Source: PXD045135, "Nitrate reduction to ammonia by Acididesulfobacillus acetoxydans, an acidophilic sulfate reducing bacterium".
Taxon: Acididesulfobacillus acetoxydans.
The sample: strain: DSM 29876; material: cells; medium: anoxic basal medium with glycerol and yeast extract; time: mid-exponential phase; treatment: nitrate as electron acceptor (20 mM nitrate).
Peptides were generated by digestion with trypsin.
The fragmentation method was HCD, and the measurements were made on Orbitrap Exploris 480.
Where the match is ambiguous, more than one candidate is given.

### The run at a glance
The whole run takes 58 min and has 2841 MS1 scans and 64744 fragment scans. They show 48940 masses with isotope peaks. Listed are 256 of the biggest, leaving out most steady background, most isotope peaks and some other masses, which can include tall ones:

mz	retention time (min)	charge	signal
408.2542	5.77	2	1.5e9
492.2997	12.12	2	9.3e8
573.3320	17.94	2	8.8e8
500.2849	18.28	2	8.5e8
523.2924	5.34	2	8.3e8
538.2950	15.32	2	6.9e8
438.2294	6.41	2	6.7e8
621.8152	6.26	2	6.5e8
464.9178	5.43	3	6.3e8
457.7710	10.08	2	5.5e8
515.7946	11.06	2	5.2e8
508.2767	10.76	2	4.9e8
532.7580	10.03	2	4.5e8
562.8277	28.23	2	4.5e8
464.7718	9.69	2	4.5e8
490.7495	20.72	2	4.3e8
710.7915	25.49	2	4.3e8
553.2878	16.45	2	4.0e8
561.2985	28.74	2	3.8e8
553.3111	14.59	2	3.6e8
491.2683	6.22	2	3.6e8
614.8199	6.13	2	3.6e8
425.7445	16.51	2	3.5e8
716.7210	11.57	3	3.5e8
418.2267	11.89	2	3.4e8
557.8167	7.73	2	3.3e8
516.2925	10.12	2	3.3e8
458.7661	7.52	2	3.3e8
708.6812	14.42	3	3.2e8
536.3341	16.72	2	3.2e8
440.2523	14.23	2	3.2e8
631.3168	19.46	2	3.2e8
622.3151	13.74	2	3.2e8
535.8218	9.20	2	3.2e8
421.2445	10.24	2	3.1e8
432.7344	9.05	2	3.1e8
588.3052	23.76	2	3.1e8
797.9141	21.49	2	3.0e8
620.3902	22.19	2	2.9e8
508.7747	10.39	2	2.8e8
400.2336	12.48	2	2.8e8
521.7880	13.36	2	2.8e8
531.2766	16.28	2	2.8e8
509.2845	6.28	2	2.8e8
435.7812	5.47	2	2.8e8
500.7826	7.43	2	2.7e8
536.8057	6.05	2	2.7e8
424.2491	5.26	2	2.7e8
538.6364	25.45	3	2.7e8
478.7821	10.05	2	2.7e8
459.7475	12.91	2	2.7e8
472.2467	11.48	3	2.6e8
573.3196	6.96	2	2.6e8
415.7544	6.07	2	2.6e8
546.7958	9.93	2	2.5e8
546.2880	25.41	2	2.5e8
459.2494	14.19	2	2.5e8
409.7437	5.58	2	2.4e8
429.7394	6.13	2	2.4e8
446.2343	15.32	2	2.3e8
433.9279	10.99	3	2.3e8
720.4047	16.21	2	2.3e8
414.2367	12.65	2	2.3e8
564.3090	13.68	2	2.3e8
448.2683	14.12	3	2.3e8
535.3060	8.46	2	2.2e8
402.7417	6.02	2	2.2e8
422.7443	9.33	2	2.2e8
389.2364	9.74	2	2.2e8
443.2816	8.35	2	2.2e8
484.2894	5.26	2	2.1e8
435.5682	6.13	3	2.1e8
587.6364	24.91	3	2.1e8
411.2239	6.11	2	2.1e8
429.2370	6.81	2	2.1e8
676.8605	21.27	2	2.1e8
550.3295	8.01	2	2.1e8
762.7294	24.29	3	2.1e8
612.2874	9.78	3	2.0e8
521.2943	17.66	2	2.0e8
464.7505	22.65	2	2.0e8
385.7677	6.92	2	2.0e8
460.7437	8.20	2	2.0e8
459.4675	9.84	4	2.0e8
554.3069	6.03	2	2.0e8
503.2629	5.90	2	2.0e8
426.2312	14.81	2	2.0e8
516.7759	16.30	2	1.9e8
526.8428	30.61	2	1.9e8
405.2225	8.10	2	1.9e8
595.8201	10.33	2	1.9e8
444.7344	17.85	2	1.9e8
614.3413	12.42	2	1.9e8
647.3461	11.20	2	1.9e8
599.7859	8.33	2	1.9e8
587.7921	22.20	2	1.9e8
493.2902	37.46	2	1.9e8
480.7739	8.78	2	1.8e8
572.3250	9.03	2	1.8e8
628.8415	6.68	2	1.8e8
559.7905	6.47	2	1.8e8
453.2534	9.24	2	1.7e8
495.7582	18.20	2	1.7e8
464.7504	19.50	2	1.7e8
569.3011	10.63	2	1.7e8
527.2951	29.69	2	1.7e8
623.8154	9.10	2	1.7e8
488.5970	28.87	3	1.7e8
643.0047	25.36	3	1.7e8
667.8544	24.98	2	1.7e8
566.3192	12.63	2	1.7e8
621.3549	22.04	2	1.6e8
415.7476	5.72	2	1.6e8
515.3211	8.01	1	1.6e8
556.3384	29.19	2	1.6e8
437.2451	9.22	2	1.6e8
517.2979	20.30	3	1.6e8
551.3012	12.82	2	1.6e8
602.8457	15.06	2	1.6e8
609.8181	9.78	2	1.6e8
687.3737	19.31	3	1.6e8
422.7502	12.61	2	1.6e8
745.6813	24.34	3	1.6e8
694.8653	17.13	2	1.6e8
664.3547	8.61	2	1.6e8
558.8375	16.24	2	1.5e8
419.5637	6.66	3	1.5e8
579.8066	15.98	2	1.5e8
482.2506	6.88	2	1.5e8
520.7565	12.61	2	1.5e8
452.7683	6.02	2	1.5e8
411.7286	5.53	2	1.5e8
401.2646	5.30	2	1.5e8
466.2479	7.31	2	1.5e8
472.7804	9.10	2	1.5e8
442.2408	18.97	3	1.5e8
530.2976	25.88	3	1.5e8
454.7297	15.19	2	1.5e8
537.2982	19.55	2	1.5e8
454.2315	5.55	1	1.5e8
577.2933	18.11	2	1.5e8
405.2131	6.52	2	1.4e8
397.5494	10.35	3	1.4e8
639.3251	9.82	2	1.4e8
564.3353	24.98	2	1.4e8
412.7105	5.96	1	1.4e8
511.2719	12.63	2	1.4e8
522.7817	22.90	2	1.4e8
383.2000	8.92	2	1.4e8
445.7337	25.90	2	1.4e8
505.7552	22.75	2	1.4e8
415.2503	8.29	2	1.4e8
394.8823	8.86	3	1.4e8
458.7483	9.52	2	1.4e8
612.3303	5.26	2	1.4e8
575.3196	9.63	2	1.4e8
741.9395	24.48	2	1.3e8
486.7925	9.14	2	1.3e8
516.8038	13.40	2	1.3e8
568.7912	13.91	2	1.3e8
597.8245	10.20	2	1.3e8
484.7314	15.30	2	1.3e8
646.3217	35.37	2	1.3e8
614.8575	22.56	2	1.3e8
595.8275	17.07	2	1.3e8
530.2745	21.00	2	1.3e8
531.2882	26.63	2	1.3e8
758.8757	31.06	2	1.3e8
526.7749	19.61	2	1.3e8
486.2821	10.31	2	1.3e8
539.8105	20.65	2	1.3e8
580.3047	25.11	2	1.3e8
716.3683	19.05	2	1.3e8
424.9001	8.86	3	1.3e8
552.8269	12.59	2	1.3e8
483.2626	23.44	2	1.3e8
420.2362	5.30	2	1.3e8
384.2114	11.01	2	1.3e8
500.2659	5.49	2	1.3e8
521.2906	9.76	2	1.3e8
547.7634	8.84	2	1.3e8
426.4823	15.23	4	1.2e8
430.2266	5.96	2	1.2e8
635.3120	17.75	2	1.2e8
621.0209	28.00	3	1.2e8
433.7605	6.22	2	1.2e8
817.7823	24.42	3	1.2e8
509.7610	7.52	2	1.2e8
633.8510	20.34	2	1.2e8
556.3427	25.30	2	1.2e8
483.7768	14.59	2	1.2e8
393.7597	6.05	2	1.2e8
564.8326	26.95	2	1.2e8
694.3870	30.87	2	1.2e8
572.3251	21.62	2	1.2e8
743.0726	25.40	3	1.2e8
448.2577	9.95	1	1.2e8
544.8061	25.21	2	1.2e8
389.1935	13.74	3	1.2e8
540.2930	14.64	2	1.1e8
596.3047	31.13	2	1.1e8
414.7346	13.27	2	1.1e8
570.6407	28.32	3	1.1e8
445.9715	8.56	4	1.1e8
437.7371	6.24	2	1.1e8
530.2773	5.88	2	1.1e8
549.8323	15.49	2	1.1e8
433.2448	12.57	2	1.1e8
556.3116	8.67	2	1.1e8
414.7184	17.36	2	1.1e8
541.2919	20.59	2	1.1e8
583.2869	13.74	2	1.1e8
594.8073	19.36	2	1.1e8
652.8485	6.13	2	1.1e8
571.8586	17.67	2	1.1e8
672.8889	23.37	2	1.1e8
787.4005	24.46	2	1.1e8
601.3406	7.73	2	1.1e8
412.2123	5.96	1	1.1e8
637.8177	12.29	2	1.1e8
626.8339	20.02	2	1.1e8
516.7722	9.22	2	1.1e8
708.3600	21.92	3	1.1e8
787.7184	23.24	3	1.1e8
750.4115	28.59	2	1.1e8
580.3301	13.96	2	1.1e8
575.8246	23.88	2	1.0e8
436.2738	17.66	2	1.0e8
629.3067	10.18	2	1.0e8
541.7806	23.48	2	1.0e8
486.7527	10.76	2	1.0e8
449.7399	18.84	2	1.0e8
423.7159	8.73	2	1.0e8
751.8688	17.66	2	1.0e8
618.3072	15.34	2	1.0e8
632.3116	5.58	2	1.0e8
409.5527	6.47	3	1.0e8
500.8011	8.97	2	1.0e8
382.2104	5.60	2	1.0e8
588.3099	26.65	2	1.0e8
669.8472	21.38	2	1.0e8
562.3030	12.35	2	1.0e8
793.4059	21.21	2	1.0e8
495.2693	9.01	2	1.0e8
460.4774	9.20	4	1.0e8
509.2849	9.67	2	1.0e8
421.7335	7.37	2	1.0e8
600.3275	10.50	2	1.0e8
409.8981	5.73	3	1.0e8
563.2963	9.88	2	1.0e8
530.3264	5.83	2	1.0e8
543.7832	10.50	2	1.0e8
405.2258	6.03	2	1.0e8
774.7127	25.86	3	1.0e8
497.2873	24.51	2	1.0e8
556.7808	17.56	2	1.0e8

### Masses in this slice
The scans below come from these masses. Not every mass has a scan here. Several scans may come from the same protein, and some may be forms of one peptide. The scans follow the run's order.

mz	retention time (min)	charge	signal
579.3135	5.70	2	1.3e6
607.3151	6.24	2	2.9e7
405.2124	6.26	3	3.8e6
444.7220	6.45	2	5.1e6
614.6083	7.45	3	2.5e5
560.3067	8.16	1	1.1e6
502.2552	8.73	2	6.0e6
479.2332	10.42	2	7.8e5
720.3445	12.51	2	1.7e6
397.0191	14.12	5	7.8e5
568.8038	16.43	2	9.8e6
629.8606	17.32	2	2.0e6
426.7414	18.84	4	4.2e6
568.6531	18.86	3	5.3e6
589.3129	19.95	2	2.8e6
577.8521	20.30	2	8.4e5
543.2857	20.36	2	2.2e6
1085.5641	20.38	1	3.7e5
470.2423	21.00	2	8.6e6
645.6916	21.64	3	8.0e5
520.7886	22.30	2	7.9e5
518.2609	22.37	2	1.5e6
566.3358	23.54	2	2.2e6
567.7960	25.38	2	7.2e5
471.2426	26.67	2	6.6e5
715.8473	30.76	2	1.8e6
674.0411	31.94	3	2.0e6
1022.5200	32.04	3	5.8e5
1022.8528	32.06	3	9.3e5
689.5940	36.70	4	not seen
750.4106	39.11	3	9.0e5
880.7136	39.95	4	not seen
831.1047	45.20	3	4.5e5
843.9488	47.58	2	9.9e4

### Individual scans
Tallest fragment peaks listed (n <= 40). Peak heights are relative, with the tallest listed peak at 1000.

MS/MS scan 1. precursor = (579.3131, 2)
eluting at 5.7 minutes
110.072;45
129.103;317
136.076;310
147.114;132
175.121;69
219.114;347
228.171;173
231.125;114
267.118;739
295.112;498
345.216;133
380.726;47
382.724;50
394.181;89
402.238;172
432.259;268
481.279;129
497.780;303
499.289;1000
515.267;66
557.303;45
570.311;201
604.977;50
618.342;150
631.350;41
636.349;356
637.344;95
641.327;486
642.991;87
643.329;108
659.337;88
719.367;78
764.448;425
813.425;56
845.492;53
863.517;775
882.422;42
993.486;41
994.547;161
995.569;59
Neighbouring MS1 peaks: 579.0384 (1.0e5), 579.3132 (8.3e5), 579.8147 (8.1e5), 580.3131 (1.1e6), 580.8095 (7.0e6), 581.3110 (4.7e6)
Fragment ions: [(147.114, "y_1"), (345.216, "y_3"), (402.238, "y_4"), (499.289, "y_5"), (636.349, "y_6"), (764.448, "y_7"), (382.724, "y_7++"), (863.517, "y_8"), (432.259, "y_8++"), (994.547, "y_9"), (497.780, "y_9++"), (295.112, "b_2"), (394.181, "b_3"), (659.337, "b_5"), (129.103, "y_1-H2O"), (481.279, "y_5-H2O"), (618.342, "y_6-H2O"), (845.492, "y_8-H2O"), (641.327, "b_5-H2O"), (993.486, "b_9-H2O"), (267.118, "a_2"), (570.311, "parent-H2O++"), (228.171, "internal VK"), (110.072, "Imm-H"), (136.076, "Imm-Y")]
Best match: YMVKHPGPTK [99%]
Protein: Arylformamidase (DEACI_1601, A0A8S0W2S5)

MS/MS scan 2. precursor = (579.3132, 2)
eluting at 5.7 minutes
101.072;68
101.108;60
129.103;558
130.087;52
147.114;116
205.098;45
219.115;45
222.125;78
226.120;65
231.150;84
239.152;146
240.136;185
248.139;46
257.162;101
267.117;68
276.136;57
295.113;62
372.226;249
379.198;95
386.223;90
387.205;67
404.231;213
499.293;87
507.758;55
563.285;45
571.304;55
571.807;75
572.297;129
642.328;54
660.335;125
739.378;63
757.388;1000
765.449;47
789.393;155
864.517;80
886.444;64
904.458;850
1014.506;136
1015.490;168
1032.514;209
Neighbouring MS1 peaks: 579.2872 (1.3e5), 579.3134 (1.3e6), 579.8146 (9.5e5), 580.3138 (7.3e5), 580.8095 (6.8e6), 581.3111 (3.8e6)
The same precursor as scan 1 and at about the same time. Recurring here: that scan's b_2, y_1 and y_5.
Fragment ions: [(147.114, "y_1"), (499.293, "y_5"), (295.113, "b_2"), (129.103, "y_1-H2O"), (130.087, "y_1-NH3"), (267.117, "a_2"), (101.108, "Imm-K")]
Best match: YMVKHPGPTK [90%]
Protein: Arylformamidase (DEACI_1601, A0A8S0W2S5)

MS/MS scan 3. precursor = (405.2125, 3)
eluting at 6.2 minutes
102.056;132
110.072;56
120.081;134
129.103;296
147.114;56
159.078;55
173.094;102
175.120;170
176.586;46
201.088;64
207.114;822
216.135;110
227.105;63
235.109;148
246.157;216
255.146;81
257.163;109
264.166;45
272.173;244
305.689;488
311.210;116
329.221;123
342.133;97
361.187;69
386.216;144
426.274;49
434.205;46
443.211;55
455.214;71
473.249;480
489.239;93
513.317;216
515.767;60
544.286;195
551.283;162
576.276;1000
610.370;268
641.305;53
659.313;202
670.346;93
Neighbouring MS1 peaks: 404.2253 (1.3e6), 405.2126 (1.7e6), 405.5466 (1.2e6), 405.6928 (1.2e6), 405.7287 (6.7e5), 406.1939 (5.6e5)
Fragment ions: [(175.120, "y_1"), (272.173, "y_2"), (386.216, "y_3"), (473.249, "y_4"), (544.286, "y_5"), (659.313, "y_6"), (443.211, "y_8++"), (216.135, "b_2"), (329.221, "b_3"), (426.274, "b_4"), (670.346, "b_6"), (255.146, "y_2-NH3"), (641.305, "y_6-H2O"), (434.205, "y_8-H2O++"), (311.210, "b_3-H2O"), (342.133, "internal PED"), (455.214, "internal LPED"), (102.056, "Imm-E")]
Best match: SKLPEDASNPR [99%]
Protein: Glutamate decarboxylase (DEACI_2571, A0A8S0X5T0)

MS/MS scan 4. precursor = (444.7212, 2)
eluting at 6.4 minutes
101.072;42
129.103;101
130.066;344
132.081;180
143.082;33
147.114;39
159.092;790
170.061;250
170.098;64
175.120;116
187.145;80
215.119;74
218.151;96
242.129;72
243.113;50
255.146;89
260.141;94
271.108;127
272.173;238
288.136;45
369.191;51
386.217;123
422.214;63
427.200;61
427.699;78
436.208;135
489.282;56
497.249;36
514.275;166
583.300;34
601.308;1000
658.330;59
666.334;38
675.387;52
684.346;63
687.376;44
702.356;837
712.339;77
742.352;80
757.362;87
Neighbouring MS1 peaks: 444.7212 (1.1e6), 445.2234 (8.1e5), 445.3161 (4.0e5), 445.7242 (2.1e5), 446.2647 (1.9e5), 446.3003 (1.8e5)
Fragment ions: [(175.120, "y_1"), (272.173, "y_2"), (386.217, "y_3"), (514.275, "y_4"), (601.308, "y_5"), (702.356, "y_6"), (288.136, "b_2"), (255.146, "y_2-NH3"), (369.191, "y_3-NH3"), (497.249, "y_4-NH3"), (583.300, "y_5-H2O"), (684.346, "y_6-H2O"), (260.141, "a_2"), (436.208, "parent-NH3++"), (101.072, "Imm-Q"), (159.092, "Imm-W")]
Best match: WTSQNPR [99%]
Protein: Antirepressor regulating drug resistance protein (DEACI_0897, A0A8S0Y225)

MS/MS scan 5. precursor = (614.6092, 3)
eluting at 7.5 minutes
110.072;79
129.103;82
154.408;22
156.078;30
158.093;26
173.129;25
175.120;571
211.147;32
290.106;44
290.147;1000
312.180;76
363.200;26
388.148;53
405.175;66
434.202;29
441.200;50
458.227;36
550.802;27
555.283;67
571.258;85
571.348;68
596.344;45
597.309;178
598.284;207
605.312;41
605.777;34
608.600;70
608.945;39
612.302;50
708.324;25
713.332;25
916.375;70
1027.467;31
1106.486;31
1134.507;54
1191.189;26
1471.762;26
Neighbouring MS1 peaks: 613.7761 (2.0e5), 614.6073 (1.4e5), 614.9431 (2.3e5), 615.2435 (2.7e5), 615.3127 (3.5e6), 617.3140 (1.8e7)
Fragment ions: [(175.120, "y_1"), (290.147, "y_2"), (434.202, "y_4"), (571.258, "y_5"), (708.324, "y_6"), (1134.507, "b_10"), (158.093, "y_1-NH3"), (608.600, "parent-H2O+++"), (110.072, "Imm-H")]
Best match: MREEAVGTMEHHSGDR [90%]
Protein: CRISPR-associated HD domain protein (DEACI_0124, A0A8S0WQS3)

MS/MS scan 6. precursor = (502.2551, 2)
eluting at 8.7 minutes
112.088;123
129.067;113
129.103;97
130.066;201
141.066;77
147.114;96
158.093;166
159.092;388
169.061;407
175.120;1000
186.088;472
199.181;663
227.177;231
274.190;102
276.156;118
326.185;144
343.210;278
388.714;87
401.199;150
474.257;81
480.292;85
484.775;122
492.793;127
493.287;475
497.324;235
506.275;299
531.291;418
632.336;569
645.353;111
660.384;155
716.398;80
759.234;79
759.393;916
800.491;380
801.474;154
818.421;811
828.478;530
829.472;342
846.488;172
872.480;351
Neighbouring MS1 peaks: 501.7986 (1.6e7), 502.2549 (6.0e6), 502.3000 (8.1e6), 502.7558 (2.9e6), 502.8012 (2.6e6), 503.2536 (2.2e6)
Fragment ions: [(147.114, "y_1"), (531.291, "y_5"), (632.336, "y_6"), (818.421, "y_7"), (186.088, "b_2"), (129.103, "y_1-H2O"), (401.199, "y_7-NH3++"), (169.061, "b_2-NH3"), (158.093, "a_2"), (159.092, "Imm-W")]
Best match: GQWTGNNVK [99%]
Protein: Antirepressor regulating drug resistance protein (DEACI_0897, A0A8S0Y225)

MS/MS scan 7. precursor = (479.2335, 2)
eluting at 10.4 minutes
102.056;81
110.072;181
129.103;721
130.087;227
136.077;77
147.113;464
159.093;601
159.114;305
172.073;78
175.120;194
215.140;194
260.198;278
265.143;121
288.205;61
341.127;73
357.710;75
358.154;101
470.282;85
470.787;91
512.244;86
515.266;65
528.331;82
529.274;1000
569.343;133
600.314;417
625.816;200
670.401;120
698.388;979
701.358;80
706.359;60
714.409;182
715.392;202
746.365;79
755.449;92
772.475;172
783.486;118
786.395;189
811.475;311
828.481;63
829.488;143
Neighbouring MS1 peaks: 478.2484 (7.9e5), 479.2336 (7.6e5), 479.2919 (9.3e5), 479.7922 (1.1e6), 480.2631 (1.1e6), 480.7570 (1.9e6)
Fragment ions: [(175.120, "y_1"), (529.274, "y_4"), (265.143, "y_4++"), (600.314, "y_5"), (786.395, "y_6"), (172.073, "b_2"), (358.154, "b_3"), (341.127, "b_3-NH3"), (102.056, "Imm-E"), (159.093, "Imm-W")]
Best match: GNWAPQER [99%]
Protein: Alpha-glucosidase 2 (DEACI_0580, A0A8S0W849)

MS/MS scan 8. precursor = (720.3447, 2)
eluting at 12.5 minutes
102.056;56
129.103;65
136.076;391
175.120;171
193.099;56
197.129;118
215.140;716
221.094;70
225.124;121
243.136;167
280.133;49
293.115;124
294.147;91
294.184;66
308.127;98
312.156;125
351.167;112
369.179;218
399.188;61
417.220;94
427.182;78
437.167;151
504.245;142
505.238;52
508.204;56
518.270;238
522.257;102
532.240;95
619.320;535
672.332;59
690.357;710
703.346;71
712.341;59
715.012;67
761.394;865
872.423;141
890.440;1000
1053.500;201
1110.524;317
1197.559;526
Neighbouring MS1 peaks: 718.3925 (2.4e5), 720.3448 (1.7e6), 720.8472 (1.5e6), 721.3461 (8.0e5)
Fragment ions: [(175.120, "y_1"), (417.220, "y_3"), (518.270, "y_4"), (619.320, "y_5"), (690.357, "y_6"), (761.394, "y_7"), (890.440, "y_8"), (1053.500, "y_9"), (1110.524, "y_10"), (1197.559, "y_11"), (243.136, "b_2"), (872.423, "y_8-H2O"), (225.124, "b_2-H2O"), (312.156, "b_3-H2O"), (369.179, "b_4-H2O"), (532.240, "b_5-H2O"), (102.056, "a_1"), (215.140, "a_2"), (193.099, "internal GY-CO"), (221.094, "internal GY"), (293.115, "internal YE"), (308.127, "internal SGY"), (437.167, "internal SGYE"), (136.076, "Imm-Y")]
Best match: ELSGYEAATTNQR [99%]
Protein: Ribonuclease H (rnhA, A0A8S0W4J3)

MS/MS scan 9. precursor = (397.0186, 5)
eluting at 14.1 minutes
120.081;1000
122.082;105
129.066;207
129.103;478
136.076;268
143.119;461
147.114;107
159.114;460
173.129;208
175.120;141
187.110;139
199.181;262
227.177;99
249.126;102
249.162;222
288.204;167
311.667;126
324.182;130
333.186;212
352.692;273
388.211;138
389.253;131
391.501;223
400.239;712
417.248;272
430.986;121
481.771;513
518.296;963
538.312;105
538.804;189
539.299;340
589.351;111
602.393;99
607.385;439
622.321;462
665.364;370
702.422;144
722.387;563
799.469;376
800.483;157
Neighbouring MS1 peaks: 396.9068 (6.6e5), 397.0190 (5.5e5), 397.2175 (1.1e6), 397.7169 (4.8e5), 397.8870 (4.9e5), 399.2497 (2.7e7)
Fragment ions: [(147.114, "y_1"), (518.296, "y_5"), (324.182, "y_6++"), (352.692, "y_7++"), (129.103, "y_1-H2O"), (173.129, "a_2"), (120.081, "Imm-F"), (136.076, "Imm-Y")]
Best match: SLTDFLARYLPGERGASK [60%]; or something else [40%]
Protein: Integrase (DEACI_1420, A0A8S0XW26), if the peptide is right

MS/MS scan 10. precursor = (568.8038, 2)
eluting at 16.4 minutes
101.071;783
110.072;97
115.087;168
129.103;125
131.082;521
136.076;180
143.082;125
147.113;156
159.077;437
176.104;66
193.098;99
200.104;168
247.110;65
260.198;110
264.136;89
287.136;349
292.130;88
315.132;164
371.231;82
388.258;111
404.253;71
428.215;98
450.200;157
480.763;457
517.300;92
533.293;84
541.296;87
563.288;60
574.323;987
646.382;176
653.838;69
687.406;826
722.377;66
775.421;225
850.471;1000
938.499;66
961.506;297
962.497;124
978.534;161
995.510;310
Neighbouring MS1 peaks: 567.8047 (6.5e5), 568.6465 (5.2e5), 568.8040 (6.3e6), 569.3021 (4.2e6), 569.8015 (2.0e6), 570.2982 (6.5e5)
Fragment ions: [(147.113, "y_1"), (260.198, "y_2"), (388.258, "y_3"), (517.300, "y_4"), (574.323, "y_5"), (687.406, "y_6"), (850.471, "y_7"), (978.534, "y_8"), (159.077, "b_2"), (287.136, "b_3"), (450.200, "b_4"), (563.288, "b_5"), (129.103, "y_1-H2O"), (371.231, "y_3-NH3"), (961.506, "y_8-NH3"), (480.763, "y_8-H2O++"), (131.082, "a_2"), (264.136, "internal QY-CO"), (292.130, "internal QY"), (315.132, "internal GEQ"), (428.215, "internal LGEQ"), (101.071, "Imm-Q"), (136.076, "Imm-Y")]
Best match: SAQYLGEQLK [99%]
Protein: Glutamate decarboxylase (DEACI_2571, A0A8S0X5T0)
Likely also present: AAGYEIEGVTK (2+), giving b_2 143.082, b_3 200.104, y_4 404.253, y_5 533.293, y_6 646.382, y_7 775.421, y_9 995.510

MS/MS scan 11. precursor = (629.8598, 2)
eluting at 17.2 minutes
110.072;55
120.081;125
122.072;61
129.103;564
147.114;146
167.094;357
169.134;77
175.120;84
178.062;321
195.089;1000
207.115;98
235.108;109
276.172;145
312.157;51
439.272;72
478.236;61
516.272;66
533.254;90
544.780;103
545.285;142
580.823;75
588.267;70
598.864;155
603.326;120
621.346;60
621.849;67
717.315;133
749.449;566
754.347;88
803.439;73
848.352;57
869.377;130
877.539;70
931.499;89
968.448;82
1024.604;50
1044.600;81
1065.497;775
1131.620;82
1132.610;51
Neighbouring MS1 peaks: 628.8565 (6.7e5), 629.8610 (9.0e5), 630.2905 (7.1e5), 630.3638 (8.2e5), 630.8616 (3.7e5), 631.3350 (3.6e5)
Fragment ions: [(175.120, "y_1"), (749.449, "y_7"), (877.539, "y_8"), (439.272, "y_8++"), (1024.604, "y_9"), (235.108, "b_2"), (207.115, "a_2"), (621.346, "parent-NH3++"), (110.072, "Imm-H"), (120.081, "Imm-F"), (621.849, "parent-NH3++ isotope")]
Best match: AYFKPIHIGGR [90%]
Protein: Ribosomal protein L11 methyltransferase (prmA, A0ABM9RBD7)

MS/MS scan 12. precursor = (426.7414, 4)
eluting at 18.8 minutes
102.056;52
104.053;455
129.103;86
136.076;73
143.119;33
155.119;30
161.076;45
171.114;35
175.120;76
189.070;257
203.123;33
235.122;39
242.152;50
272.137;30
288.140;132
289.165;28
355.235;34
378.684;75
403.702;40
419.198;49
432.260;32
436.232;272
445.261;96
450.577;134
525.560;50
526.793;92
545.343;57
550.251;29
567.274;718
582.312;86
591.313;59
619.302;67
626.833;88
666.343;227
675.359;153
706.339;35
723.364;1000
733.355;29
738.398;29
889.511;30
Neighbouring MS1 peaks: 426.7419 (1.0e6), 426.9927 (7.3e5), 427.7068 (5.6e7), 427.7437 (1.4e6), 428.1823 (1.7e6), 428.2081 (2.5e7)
Fragment ions: [(175.120, "y_1"), (432.260, "y_3"), (545.343, "y_4"), (889.511, "y_7"), (445.261, "y_7++"), (526.793, "y_8++"), (591.313, "y_9++"), (626.833, "y_10++"), (675.359, "y_11++"), (450.577, "y_11+++"), (242.152, "b_3"), (355.235, "b_4"), (582.312, "y_9-H2O++"), (102.056, "Imm-E"), (136.076, "Imm-Y")]
Best match: AGILPAEYSEKLKER [99%]
Protein: UPF0701 protein YloC (DEACI_0135, A0A8S0Y4B4)
Likely also present: MGVMFNR (2+), giving b_2 189.070, b_3 288.140, y_2 289.165, y_3 436.232, y_4 567.274, y_5 666.343, y_6 723.364

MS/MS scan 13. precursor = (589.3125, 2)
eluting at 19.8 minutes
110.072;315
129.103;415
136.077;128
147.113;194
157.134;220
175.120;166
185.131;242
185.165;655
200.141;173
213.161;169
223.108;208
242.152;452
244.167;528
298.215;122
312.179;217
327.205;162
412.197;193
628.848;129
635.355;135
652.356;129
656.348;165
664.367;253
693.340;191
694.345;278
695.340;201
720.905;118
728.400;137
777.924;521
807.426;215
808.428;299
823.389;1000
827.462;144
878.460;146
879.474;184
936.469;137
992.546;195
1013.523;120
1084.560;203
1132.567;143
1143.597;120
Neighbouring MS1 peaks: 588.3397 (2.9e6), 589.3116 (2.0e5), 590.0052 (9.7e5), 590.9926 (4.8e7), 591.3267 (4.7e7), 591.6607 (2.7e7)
Fragment ions: [(147.113, "y_1"), (823.389, "y_7"), (412.197, "y_7++"), (936.469, "y_8"), (242.152, "b_3"), (129.103, "y_1-H2O"), (136.077, "Imm-Y")]
Best match: AGILPAEYSEK [90%]
Protein: UPF0701 protein YloC (DEACI_0135, A0A8S0Y4B4)

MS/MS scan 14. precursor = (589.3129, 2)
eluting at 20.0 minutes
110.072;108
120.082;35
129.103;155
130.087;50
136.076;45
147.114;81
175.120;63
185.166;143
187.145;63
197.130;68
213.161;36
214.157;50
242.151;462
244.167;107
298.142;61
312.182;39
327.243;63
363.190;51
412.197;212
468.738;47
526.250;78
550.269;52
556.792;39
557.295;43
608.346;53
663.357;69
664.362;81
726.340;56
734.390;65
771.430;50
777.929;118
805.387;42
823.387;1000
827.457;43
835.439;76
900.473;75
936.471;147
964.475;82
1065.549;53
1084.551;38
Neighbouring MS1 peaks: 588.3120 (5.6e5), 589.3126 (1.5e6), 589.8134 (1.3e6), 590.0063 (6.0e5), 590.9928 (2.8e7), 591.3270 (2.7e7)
Same precursor as scan 13 and at about the same time. Recurring here: that scan's b_3, y_1, y_7, y_7++ and y_8.
Fragment ions: [(147.114, "y_1"), (363.190, "y_3"), (526.250, "y_4"), (726.340, "y_6"), (823.387, "y_7"), (412.197, "y_7++"), (936.471, "y_8"), (468.738, "y_8++"), (242.151, "b_3"), (129.103, "y_1-H2O"), (130.087, "y_1-NH3"), (214.157, "a_3"), (298.142, "internal PAE"), (136.076, "Imm-Y")]
Best match: AGILPAEYSEK [99%]
Protein: UPF0701 protein YloC (DEACI_0135, A0A8S0Y4B4)

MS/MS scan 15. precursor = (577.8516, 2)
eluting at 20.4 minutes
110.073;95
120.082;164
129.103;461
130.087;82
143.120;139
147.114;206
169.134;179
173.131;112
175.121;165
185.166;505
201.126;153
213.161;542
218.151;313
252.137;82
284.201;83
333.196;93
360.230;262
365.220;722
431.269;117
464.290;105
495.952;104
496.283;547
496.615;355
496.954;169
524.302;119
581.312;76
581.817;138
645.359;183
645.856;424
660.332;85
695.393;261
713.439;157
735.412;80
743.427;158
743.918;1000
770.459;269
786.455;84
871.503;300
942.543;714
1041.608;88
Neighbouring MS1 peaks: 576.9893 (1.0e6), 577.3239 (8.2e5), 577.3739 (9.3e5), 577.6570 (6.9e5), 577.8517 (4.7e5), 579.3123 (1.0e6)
Fragment ions: [(175.121, "y_1"), (713.439, "y_6"), (770.459, "y_7"), (871.503, "y_8"), (942.543, "y_9"), (1041.608, "y_10"), (213.161, "b_2"), (284.201, "b_3"), (185.166, "a_2")]
Best match: IVATGPQISLR [99%]
Protein: Antirepressor regulating drug resistance protein (DEACI_0897, A0A8S0Y225)

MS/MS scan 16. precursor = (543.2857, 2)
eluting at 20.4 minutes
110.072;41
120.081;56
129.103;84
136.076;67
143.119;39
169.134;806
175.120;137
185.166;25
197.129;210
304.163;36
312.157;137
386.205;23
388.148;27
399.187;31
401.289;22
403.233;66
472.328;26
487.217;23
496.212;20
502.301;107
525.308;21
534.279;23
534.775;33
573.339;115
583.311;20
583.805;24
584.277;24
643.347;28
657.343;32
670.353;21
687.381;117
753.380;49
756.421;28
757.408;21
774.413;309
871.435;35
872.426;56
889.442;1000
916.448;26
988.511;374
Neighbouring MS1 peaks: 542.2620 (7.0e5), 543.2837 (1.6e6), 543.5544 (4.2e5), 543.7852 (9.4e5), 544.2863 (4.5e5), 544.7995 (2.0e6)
Fragment ions: [(175.120, "y_1"), (304.163, "y_2"), (403.233, "y_3"), (502.301, "y_4"), (573.339, "y_5"), (687.381, "y_6"), (774.413, "y_7"), (889.442, "y_8"), (988.511, "y_9"), (197.129, "b_2"), (312.157, "b_3"), (399.187, "b_4"), (386.205, "y_3-NH3"), (670.353, "y_6-NH3"), (871.435, "y_8-H2O"), (496.212, "b_5-NH3"), (169.134, "a_2"), (534.279, "parent-H2O++"), (534.775, "parent-NH3++"), (388.148, "internal DSNA")]
Best match: PVDSNAVVER [99%]
Protein: Spore_ytfJ: sporulation protein YtfJ (DEACI_2572, A0A8S0X5Z0)

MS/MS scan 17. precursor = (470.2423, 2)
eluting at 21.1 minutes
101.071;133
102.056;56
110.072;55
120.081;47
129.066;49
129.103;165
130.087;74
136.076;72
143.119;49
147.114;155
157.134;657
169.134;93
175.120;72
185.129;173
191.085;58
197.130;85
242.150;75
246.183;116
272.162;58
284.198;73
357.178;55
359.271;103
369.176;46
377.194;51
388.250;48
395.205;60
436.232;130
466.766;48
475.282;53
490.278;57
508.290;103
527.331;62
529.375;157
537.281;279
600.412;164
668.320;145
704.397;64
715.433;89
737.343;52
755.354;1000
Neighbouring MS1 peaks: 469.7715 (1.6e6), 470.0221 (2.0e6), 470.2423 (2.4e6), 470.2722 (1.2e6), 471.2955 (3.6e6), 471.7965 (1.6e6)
Fragment ions: [(175.120, "y_1"), (436.232, "y_4"), (537.281, "y_5"), (668.320, "y_6"), (755.354, "y_7"), (185.129, "b_2"), (272.162, "b_3"), (737.343, "y_7-H2O"), (369.176, "y_7-H2O++"), (157.134, "a_2"), (120.081, "Imm-F")]
Best match: AISMTGFGR [99%]
Protein: UPF0701 protein YloC (DEACI_0135, A0A8S0Y4B4)
Likely also present: EKHIPVVEQTDAGLLVK (4+), giving y_1 147.114, y_2 246.183, b_3 395.205, b_4 508.290, y_5 529.375, y_6 600.412, y_7 715.433

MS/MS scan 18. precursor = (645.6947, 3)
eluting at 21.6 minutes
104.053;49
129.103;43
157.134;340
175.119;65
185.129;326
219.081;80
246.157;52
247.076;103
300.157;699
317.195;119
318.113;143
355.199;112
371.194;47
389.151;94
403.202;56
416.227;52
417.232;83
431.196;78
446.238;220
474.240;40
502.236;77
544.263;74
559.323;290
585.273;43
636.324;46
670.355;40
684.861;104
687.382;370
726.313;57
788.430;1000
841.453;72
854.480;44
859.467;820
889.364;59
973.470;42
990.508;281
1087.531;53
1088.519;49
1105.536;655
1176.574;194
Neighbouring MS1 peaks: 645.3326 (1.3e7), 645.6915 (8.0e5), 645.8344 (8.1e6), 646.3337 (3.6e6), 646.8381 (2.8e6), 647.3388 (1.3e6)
Fragment ions: [(175.119, "y_1"), (636.324, "y_11++"), (684.861, "y_12++"), (417.232, "b_8-NH3++"), (104.053, "Imm-M")]
Best match: EVPLKPGELGMRPDQLR [60%]; or something else [40%]
Protein: Glutamate decarboxylase (DEACI_2571, A0A8S0X5T0), if the peptide is right

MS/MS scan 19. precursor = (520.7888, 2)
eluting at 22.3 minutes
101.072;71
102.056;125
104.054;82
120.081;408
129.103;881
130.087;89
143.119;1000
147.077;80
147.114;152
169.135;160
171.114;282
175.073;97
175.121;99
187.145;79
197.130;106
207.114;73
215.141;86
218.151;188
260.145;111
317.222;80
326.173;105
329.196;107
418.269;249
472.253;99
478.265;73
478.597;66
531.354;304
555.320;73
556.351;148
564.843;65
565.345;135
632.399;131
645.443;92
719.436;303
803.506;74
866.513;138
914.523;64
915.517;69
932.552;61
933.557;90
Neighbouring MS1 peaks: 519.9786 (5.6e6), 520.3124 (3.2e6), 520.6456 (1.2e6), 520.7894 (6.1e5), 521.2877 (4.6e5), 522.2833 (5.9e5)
Fragment ions: [(147.114, "y_1"), (632.399, "y_6"), (719.436, "y_7"), (866.513, "y_8"), (175.073, "b_2"), (129.103, "y_1-H2O"), (130.087, "y_1-NH3"), (147.077, "a_2"), (120.081, "Imm-F")]
Best match: SSFSGLTLTK [90%]
Protein: Antirepressor regulating drug resistance protein (DEACI_0897, A0A8S0Y225)

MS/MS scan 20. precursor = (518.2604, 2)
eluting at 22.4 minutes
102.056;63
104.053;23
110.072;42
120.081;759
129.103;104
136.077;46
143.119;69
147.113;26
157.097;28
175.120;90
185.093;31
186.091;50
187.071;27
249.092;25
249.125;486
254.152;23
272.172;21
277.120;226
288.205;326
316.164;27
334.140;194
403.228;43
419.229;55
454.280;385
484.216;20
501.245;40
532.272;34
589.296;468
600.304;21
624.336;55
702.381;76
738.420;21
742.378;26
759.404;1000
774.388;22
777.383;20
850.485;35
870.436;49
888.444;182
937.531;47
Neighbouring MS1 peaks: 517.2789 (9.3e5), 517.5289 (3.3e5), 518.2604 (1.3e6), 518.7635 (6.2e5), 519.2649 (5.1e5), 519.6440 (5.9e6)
Fragment ions: [(175.120, "y_1"), (288.205, "y_2"), (403.228, "y_3"), (532.272, "y_4"), (589.296, "y_5"), (702.381, "y_6"), (759.404, "y_7"), (888.444, "y_8"), (277.120, "b_2"), (334.140, "b_3"), (742.378, "y_7-NH3"), (870.436, "y_8-H2O"), (249.125, "a_2"), (187.071, "internal EG"), (102.056, "Imm-E"), (120.081, "Imm-F")]
Best match: FEGIGEDLR [99%]
Protein: UPF0701 protein YloC (DEACI_0135, A0A8S0Y4B4)

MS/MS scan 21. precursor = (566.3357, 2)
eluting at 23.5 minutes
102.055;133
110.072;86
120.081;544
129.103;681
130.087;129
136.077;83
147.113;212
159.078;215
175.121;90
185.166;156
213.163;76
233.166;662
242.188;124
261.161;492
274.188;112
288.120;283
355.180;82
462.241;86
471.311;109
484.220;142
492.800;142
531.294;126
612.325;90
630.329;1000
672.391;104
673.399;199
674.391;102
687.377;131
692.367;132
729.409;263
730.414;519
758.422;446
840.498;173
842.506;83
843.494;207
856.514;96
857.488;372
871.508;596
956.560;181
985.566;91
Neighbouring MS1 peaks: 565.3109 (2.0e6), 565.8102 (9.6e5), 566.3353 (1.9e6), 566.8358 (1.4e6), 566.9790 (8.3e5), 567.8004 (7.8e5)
Fragment ions: [(147.113, "y_1"), (462.241, "y_3"), (630.329, "y_5"), (758.422, "y_6"), (871.508, "y_7"), (492.800, "y_8++"), (261.161, "b_2"), (856.514, "b_7"), (985.566, "b_8"), (129.103, "y_1-H2O"), (130.087, "y_1-NH3"), (233.166, "a_2"), (242.188, "internal IK"), (355.180, "internal PAW"), (484.220, "internal PAWE"), (102.055, "Imm-E"), (120.081, "Imm-F")]
Best match: FLIKPAWEK [99%]
Protein: Ribosomal protein L11 methyltransferase (prmA, A0ABM9RBD7)

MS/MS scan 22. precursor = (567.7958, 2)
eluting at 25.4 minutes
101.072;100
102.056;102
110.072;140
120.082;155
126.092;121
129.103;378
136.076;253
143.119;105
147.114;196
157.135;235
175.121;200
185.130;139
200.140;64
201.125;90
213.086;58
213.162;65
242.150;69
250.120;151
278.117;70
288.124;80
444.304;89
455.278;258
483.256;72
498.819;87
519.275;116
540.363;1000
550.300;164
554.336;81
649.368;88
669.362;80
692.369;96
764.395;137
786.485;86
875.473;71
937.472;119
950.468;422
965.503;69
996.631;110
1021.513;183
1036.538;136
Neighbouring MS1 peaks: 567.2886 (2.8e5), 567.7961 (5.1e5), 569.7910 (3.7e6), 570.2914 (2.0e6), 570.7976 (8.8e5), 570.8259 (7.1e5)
Fragment ions: [(175.121, "y_1"), (550.300, "y_4"), (649.368, "y_5"), (764.395, "y_6"), (950.468, "y_8"), (1021.513, "y_9"), (185.130, "b_2"), (242.150, "b_3"), (157.135, "a_2"), (102.056, "Imm-E"), (120.082, "Imm-F")]
Best match: LAGEDVFLDR [99%]
Protein: Stage III sporulation protein AA (DEACI_2492, A0A8S0X621)

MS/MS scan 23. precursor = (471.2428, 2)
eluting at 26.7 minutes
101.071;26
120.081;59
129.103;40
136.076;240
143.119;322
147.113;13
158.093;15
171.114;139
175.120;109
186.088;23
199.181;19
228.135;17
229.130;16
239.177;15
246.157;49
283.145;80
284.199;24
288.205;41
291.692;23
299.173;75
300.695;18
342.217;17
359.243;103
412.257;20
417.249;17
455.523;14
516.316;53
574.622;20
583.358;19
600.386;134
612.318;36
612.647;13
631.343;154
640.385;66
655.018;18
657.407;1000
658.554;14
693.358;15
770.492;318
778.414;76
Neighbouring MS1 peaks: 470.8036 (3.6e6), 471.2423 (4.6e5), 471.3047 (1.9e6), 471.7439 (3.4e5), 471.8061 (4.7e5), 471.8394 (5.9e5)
Fragment ions: [(175.120, "y_1"), (288.205, "y_2"), (417.249, "y_3"), (516.316, "y_4"), (631.343, "y_5"), (778.414, "y_6"), (158.093, "y_1-NH3"), (283.145, "a_2"), (120.081, "Imm-F"), (136.076, "Imm-Y")]
Best match: YFDVEIR [99%]
Protein: Glutamate decarboxylase (DEACI_2571, A0A8S0X5T0)
Likely also present: GLIGQIIAR (2+), giving b_2 171.114, y_2 246.157, b_3 284.199, y_3 359.243, y_5 600.386, y_6 657.407, y_7 770.492

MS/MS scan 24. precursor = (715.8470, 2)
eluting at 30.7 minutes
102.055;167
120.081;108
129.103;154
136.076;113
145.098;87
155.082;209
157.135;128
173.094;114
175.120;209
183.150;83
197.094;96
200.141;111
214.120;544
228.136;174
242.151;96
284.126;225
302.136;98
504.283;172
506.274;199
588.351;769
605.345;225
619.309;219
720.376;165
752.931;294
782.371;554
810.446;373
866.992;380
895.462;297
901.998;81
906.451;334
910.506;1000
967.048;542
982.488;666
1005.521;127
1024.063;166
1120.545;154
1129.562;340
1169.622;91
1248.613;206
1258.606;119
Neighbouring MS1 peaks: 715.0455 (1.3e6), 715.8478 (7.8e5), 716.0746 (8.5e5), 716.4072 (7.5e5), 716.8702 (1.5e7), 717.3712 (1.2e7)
Fragment ions: [(175.120, "y_1"), (504.283, "y_4"), (619.309, "y_5"), (782.371, "y_6"), (895.462, "y_7"), (982.488, "y_8"), (1129.562, "y_9"), (1258.606, "y_10"), (173.094, "b_2"), (302.136, "b_3"), (155.082, "b_2-H2O"), (284.126, "b_3-H2O"), (145.098, "a_2"), (102.055, "Imm-E"), (120.081, "Imm-F"), (136.076, "Imm-Y")]
Best match: ATEFSLYDLSER [99%]
Protein: Glutamate decarboxylase (DEACI_2571, A0A8S0X5T0)

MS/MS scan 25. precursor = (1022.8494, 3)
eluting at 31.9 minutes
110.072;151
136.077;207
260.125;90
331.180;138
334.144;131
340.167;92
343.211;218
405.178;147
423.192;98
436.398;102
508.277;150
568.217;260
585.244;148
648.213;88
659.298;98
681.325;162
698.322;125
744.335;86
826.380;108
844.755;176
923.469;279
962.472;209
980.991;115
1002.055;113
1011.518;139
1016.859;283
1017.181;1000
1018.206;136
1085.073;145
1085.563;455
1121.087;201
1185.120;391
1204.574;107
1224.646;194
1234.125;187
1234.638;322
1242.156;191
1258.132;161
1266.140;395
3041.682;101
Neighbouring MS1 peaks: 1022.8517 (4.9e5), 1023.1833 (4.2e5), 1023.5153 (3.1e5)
Fragment ions: none
Best match: no peptide assigned

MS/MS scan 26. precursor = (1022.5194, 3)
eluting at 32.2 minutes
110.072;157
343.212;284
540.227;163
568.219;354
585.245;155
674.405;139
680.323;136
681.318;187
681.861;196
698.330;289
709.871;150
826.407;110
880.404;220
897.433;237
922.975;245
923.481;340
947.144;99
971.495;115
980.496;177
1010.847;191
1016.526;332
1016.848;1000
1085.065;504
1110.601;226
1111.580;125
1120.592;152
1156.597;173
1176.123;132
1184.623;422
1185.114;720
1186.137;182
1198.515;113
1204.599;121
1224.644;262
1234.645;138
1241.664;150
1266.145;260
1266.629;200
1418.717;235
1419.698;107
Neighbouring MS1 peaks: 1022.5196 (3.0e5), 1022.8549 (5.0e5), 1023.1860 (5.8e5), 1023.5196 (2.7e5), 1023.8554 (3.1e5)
Fragment ions: [(343.212, "y_3"), (674.405, "y_6"), (1110.601, "y_10"), (1224.644, "y_11"), (1418.717, "y_13"), (709.871, "y_13++"), (922.975, "y_17++"), (1085.065, "y_20++"), (1120.592, "y_21++"), (1184.623, "y_23++"), (585.245, "b_5"), (698.330, "b_6"), (897.433, "b_9"), (1111.580, "y_21-H2O++"), (568.219, "b_5-NH3"), (680.323, "b_6-H2O"), (880.404, "b_9-NH3"), (1016.526, "parent-H2O+++"), (1016.848, "parent-NH3+++"), (110.072, "Imm-H"), (923.481, "y_17++ isotope")]
Best match: QGDFHIGAAPINPSELGHNSSYVFALPAR [90%]
Protein: Antirepressor regulating drug resistance protein (DEACI_0897, A0A8S0Y225)

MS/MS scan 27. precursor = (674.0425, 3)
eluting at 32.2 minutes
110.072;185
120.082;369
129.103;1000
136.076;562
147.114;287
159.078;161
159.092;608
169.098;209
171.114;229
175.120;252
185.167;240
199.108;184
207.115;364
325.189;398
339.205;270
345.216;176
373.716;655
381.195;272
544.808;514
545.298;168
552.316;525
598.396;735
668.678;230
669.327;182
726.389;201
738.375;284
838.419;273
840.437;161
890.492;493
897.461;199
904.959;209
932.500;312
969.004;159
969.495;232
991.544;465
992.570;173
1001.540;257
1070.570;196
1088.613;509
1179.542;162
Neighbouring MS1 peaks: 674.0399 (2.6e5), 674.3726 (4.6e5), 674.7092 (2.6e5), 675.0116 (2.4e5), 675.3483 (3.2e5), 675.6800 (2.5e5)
Fragment ions: [(147.114, "y_1"), (598.396, "y_5"), (890.492, "y_7"), (991.544, "y_8"), (1088.613, "y_9"), (544.808, "y_9++"), (552.316, "b_5"), (325.189, "b_6++"), (373.716, "b_7++"), (932.500, "b_8"), (129.103, "y_1-H2O"), (1070.570, "y_9-H2O"), (726.389, "y_12-NH3++"), (171.114, "internal TP-CO"), (199.108, "internal TP"), (339.205, "internal PLQ"), (381.195, "internal PPW"), (110.072, "Imm-H"), (136.076, "Imm-Y"), (159.092, "Imm-W")]
Best match: LSHLTPPWPTYEPLQIK [99%]
Protein: Arylformamidase (DEACI_1601, A0A8S0W2S5)

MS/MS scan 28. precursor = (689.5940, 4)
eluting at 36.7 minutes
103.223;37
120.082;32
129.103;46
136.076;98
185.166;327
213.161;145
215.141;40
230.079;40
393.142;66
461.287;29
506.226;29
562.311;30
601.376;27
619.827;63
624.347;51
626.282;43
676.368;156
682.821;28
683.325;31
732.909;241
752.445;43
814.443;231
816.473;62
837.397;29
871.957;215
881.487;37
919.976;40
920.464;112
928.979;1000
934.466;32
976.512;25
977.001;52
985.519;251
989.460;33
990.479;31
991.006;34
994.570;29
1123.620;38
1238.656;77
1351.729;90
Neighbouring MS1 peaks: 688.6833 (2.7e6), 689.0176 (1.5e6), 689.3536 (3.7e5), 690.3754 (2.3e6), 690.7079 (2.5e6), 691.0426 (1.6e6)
Fragment ions: [(816.473, "y_7"), (626.282, "b_10++"), (682.821, "b_11++"), (129.103, "y_1-H2O"), (994.570, "y_9-H2O"), (989.460, "b_8-H2O"), (120.082, "Imm-F"), (136.076, "Imm-Y"), (683.325, "b_11++ isotope")]
Best match: TKKDEEEFEDIYTDPVSLMQLPK [60%]; or something else [40%]
Protein: Glutamate decarboxylase (DEACI_2571, A0A8S0X5T0), if the peptide is right
Likely also present: VLNDYLLDELEKYTKRG (3+), giving b_2 213.161, y_4 461.287, y_5 624.347, y_6 752.445, y_7 881.487, y_11 1351.729

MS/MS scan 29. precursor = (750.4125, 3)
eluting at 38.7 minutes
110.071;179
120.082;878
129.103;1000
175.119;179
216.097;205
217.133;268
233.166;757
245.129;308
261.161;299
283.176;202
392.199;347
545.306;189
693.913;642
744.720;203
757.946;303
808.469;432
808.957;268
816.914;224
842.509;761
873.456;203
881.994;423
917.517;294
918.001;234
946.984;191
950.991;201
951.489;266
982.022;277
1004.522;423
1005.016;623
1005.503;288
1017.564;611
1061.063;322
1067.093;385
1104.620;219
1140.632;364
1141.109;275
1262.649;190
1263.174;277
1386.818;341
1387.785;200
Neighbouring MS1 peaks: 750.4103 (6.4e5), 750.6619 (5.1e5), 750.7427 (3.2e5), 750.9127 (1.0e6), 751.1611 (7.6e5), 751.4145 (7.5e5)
Fragment ions: [(1017.564, "y_9"), (1262.649, "y_11"), (816.914, "y_14++"), (873.456, "y_15++"), (946.984, "y_16++"), (1004.522, "y_17++"), (1061.063, "y_18++"), (129.103, "y_1-H2O"), (744.720, "parent-NH3+++"), (120.082, "Imm-F"), (1005.016, "y_17++ isotope")]
Best match: KLDFLLQEMNREINTIGSK [90%]
Protein: UPF0701 protein YloC (DEACI_0135, A0A8S0Y4B4)

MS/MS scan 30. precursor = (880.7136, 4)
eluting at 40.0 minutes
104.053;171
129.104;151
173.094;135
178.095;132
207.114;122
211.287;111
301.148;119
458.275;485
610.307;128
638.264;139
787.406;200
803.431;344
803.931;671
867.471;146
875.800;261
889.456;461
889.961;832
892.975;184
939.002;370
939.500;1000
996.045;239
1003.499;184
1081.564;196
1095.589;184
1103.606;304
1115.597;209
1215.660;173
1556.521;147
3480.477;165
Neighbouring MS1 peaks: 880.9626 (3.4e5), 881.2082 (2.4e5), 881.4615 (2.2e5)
Fragment ions: [(458.275, "y_4"), (803.431, "y_15++"), (889.456, "y_17++"), (939.002, "y_18++"), (173.094, "b_2"), (104.053, "Imm-M"), (889.961, "y_17++ isotope")]
Best match: TAMESIQQIVDVNTIVGDPVETHDGSVIIPVSR [60%]; or something else [40%]
Protein: Spore_ytfJ: sporulation protein YtfJ (DEACI_2572, A0A8S0X5Z0), if the peptide is right

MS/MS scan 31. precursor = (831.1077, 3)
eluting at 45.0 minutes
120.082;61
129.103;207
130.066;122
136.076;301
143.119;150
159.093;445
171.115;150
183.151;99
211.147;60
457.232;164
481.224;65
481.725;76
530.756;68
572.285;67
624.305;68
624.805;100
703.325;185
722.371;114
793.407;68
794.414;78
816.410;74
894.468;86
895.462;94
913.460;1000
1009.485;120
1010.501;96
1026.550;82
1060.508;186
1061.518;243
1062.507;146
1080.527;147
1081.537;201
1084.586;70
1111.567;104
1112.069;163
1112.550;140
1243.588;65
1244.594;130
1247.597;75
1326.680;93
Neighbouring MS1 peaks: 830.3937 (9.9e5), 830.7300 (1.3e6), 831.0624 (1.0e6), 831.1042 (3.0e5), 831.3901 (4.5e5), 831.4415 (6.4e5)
Fragment ions: [(572.285, "y_5"), (703.325, "y_6"), (816.410, "y_7"), (913.460, "y_8"), (457.232, "y_8++"), (1026.550, "y_9"), (1326.680, "y_11"), (1111.567, "y_19++"), (171.115, "b_2"), (895.462, "y_8-H2O"), (143.119, "a_2"), (183.151, "internal LP-CO"), (211.147, "internal LP"), (136.076, "Imm-Y"), (159.093, "Imm-W"), (1112.069, "y_19++ isotope")]
Best match: GLVGGYYVDIKNWLPIMENPGR [90%]
Protein: 2-aminoethylphosphonate-pyruvate transaminase (DEACI_1643, A0A8S0X4Q4)

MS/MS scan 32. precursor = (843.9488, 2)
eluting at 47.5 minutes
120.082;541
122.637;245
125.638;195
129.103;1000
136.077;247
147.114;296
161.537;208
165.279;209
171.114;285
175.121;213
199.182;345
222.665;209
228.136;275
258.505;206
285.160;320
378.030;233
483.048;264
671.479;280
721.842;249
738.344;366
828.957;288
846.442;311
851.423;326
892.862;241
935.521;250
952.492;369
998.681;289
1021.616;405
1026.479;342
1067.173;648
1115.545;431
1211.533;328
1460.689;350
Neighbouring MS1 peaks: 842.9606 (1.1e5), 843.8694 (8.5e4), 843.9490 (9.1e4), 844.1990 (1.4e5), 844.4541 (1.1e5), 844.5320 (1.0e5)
Fragment ions: [(175.121, "y_1"), (738.344, "y_6"), (851.423, "y_7"), (952.492, "y_8"), (1115.545, "y_9"), (1460.689, "y_12"), (721.842, "y_12-H2O++"), (199.182, "a_2"), (120.082, "Imm-F"), (136.077, "Imm-Y")]
Best match: LLPTFYTLFEEASR [90%]
Protein: Alpha-glucosidase 2 (DEACI_0580, A0A8S0W849)

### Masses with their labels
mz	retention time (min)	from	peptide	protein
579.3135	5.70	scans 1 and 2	YMVKHPGPTK	Arylformamidase (A0A8S0W2S5)
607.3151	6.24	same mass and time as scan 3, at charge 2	SKLPEDASNPR	Glutamate decarboxylase (A0A8S0X5T0)
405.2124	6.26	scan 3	SKLPEDASNPR	Glutamate decarboxylase (A0A8S0X5T0)
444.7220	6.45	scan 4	WTSQNPR	Antirepressor regulating drug resistance protein (A0A8S0Y225)
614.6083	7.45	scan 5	MREEAVGTMEHHSGDR	CRISPR-associated HD domain protein (A0A8S0WQS3)
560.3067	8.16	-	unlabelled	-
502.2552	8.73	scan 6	GQWTGNNVK	Antirepressor regulating drug resistance protein (A0A8S0Y225)
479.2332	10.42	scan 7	GNWAPQER	Alpha-glucosidase 2 (A0A8S0W849)
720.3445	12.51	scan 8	ELSGYEAATTNQR	rnhA
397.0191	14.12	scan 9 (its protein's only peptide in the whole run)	SLTDFLARYLPGERGASK (uncertain)	Integrase (A0A8S0XW26), if the peptide is right (rests on one peptide)
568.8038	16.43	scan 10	SAQYLGEQLK	Glutamate decarboxylase (A0A8S0X5T0)
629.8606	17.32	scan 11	AYFKPIHIGGR	prmA
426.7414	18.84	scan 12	AGILPAEYSEKLKER	UPF0701 protein YloC (A0A8S0Y4B4)
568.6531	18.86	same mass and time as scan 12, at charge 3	AGILPAEYSEKLKER	UPF0701 protein YloC (A0A8S0Y4B4)
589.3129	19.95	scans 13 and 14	AGILPAEYSEK	UPF0701 protein YloC (A0A8S0Y4B4)
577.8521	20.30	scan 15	IVATGPQISLR	Antirepressor regulating drug resistance protein (A0A8S0Y225)
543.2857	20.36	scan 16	PVDSNAVVER	Spore_ytfJ: sporulation protein YtfJ (A0A8S0X5Z0)
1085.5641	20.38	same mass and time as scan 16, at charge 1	PVDSNAVVER	Spore_ytfJ: sporulation protein YtfJ (A0A8S0X5Z0)
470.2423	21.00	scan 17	AISMTGFGR	UPF0701 protein YloC (A0A8S0Y4B4)
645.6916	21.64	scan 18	EVPLKPGELGMRPDQLR (uncertain)	Glutamate decarboxylase (A0A8S0X5T0), if the peptide is right
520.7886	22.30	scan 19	SSFSGLTLTK	Antirepressor regulating drug resistance protein (A0A8S0Y225)
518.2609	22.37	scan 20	FEGIGEDLR	UPF0701 protein YloC (A0A8S0Y4B4)
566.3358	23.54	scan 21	FLIKPAWEK	prmA
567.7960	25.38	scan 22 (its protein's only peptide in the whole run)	LAGEDVFLDR	Stage III sporulation protein AA (A0A8S0X621) (rests on one peptide)
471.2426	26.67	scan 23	YFDVEIR	Glutamate decarboxylase (A0A8S0X5T0)
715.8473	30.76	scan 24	ATEFSLYDLSER	Glutamate decarboxylase (A0A8S0X5T0)
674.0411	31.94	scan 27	LSHLTPPWPTYEPLQIK	Arylformamidase (A0A8S0W2S5)
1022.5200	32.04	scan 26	QGDFHIGAAPINPSELGHNSSYVFALPAR	Antirepressor regulating drug resistance protein (A0A8S0Y225)
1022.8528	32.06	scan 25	unlabelled	-
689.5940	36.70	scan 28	TKKDEEEFEDIYTDPVSLMQLPK (uncertain)	Glutamate decarboxylase (A0A8S0X5T0), if the peptide is right
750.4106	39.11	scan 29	KLDFLLQEMNREINTIGSK	UPF0701 protein YloC (A0A8S0Y4B4)
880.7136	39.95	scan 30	TAMESIQQIVDVNTIVGDPVETHDGSVIIPVSR (uncertain)	Spore_ytfJ: sporulation protein YtfJ (A0A8S0X5Z0), if the peptide is right
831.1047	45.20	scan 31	GLVGGYYVDIKNWLPIMENPGR	2-aminoethylphosphonate-pyruvate transaminase (A0A8S0X4Q4)
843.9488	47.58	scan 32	LLPTFYTLFEEASR	Alpha-glucosidase 2 (A0A8S0W849)

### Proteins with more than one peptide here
- Scans 1, 2 and 27: 2 peptides of Arylformamidase (DEACI_1601, A0A8S0W2S5). These scans cover residues 17-33 and 136-145 of its 261 residues.
- Scans 3, 10, 23 and 24: 4 peptides of Glutamate decarboxylase (DEACI_2571, A0A8S0X5T0). These scans cover residues 31-41, 171-177, 348-357 and 384-395 of its 461 residues. Scans 18 and 28 may belong here too.
- Scans 4, 6, 15, 19 and 26: 5 peptides of Antirepressor regulating drug resistance protein (DEACI_0897, A0A8S0Y225). These scans cover residues 416-424, 428-438, 442-448, 466-494 and 609-618 of its 690 residues.
- Scans 7 and 32: 2 peptides of Alpha-glucosidase 2 (DEACI_0580, A0A8S0W849). These scans cover residues 557-570 and 728-735 of its 778 residues.
- Scans 11 and 21: 2 peptides of Ribosomal protein L11 methyltransferase (prmA, A0ABM9RBD7). These scans cover residues 114-133 of its 313 residues.
- Scans 12, 13, 14, 17, 20 and 29: 5 peptides of UPF0701 protein YloC (DEACI_0135, A0A8S0Y4B4). These scans cover residues 2-10, 163-171, 177-191 and 246-264 of its 292 residues.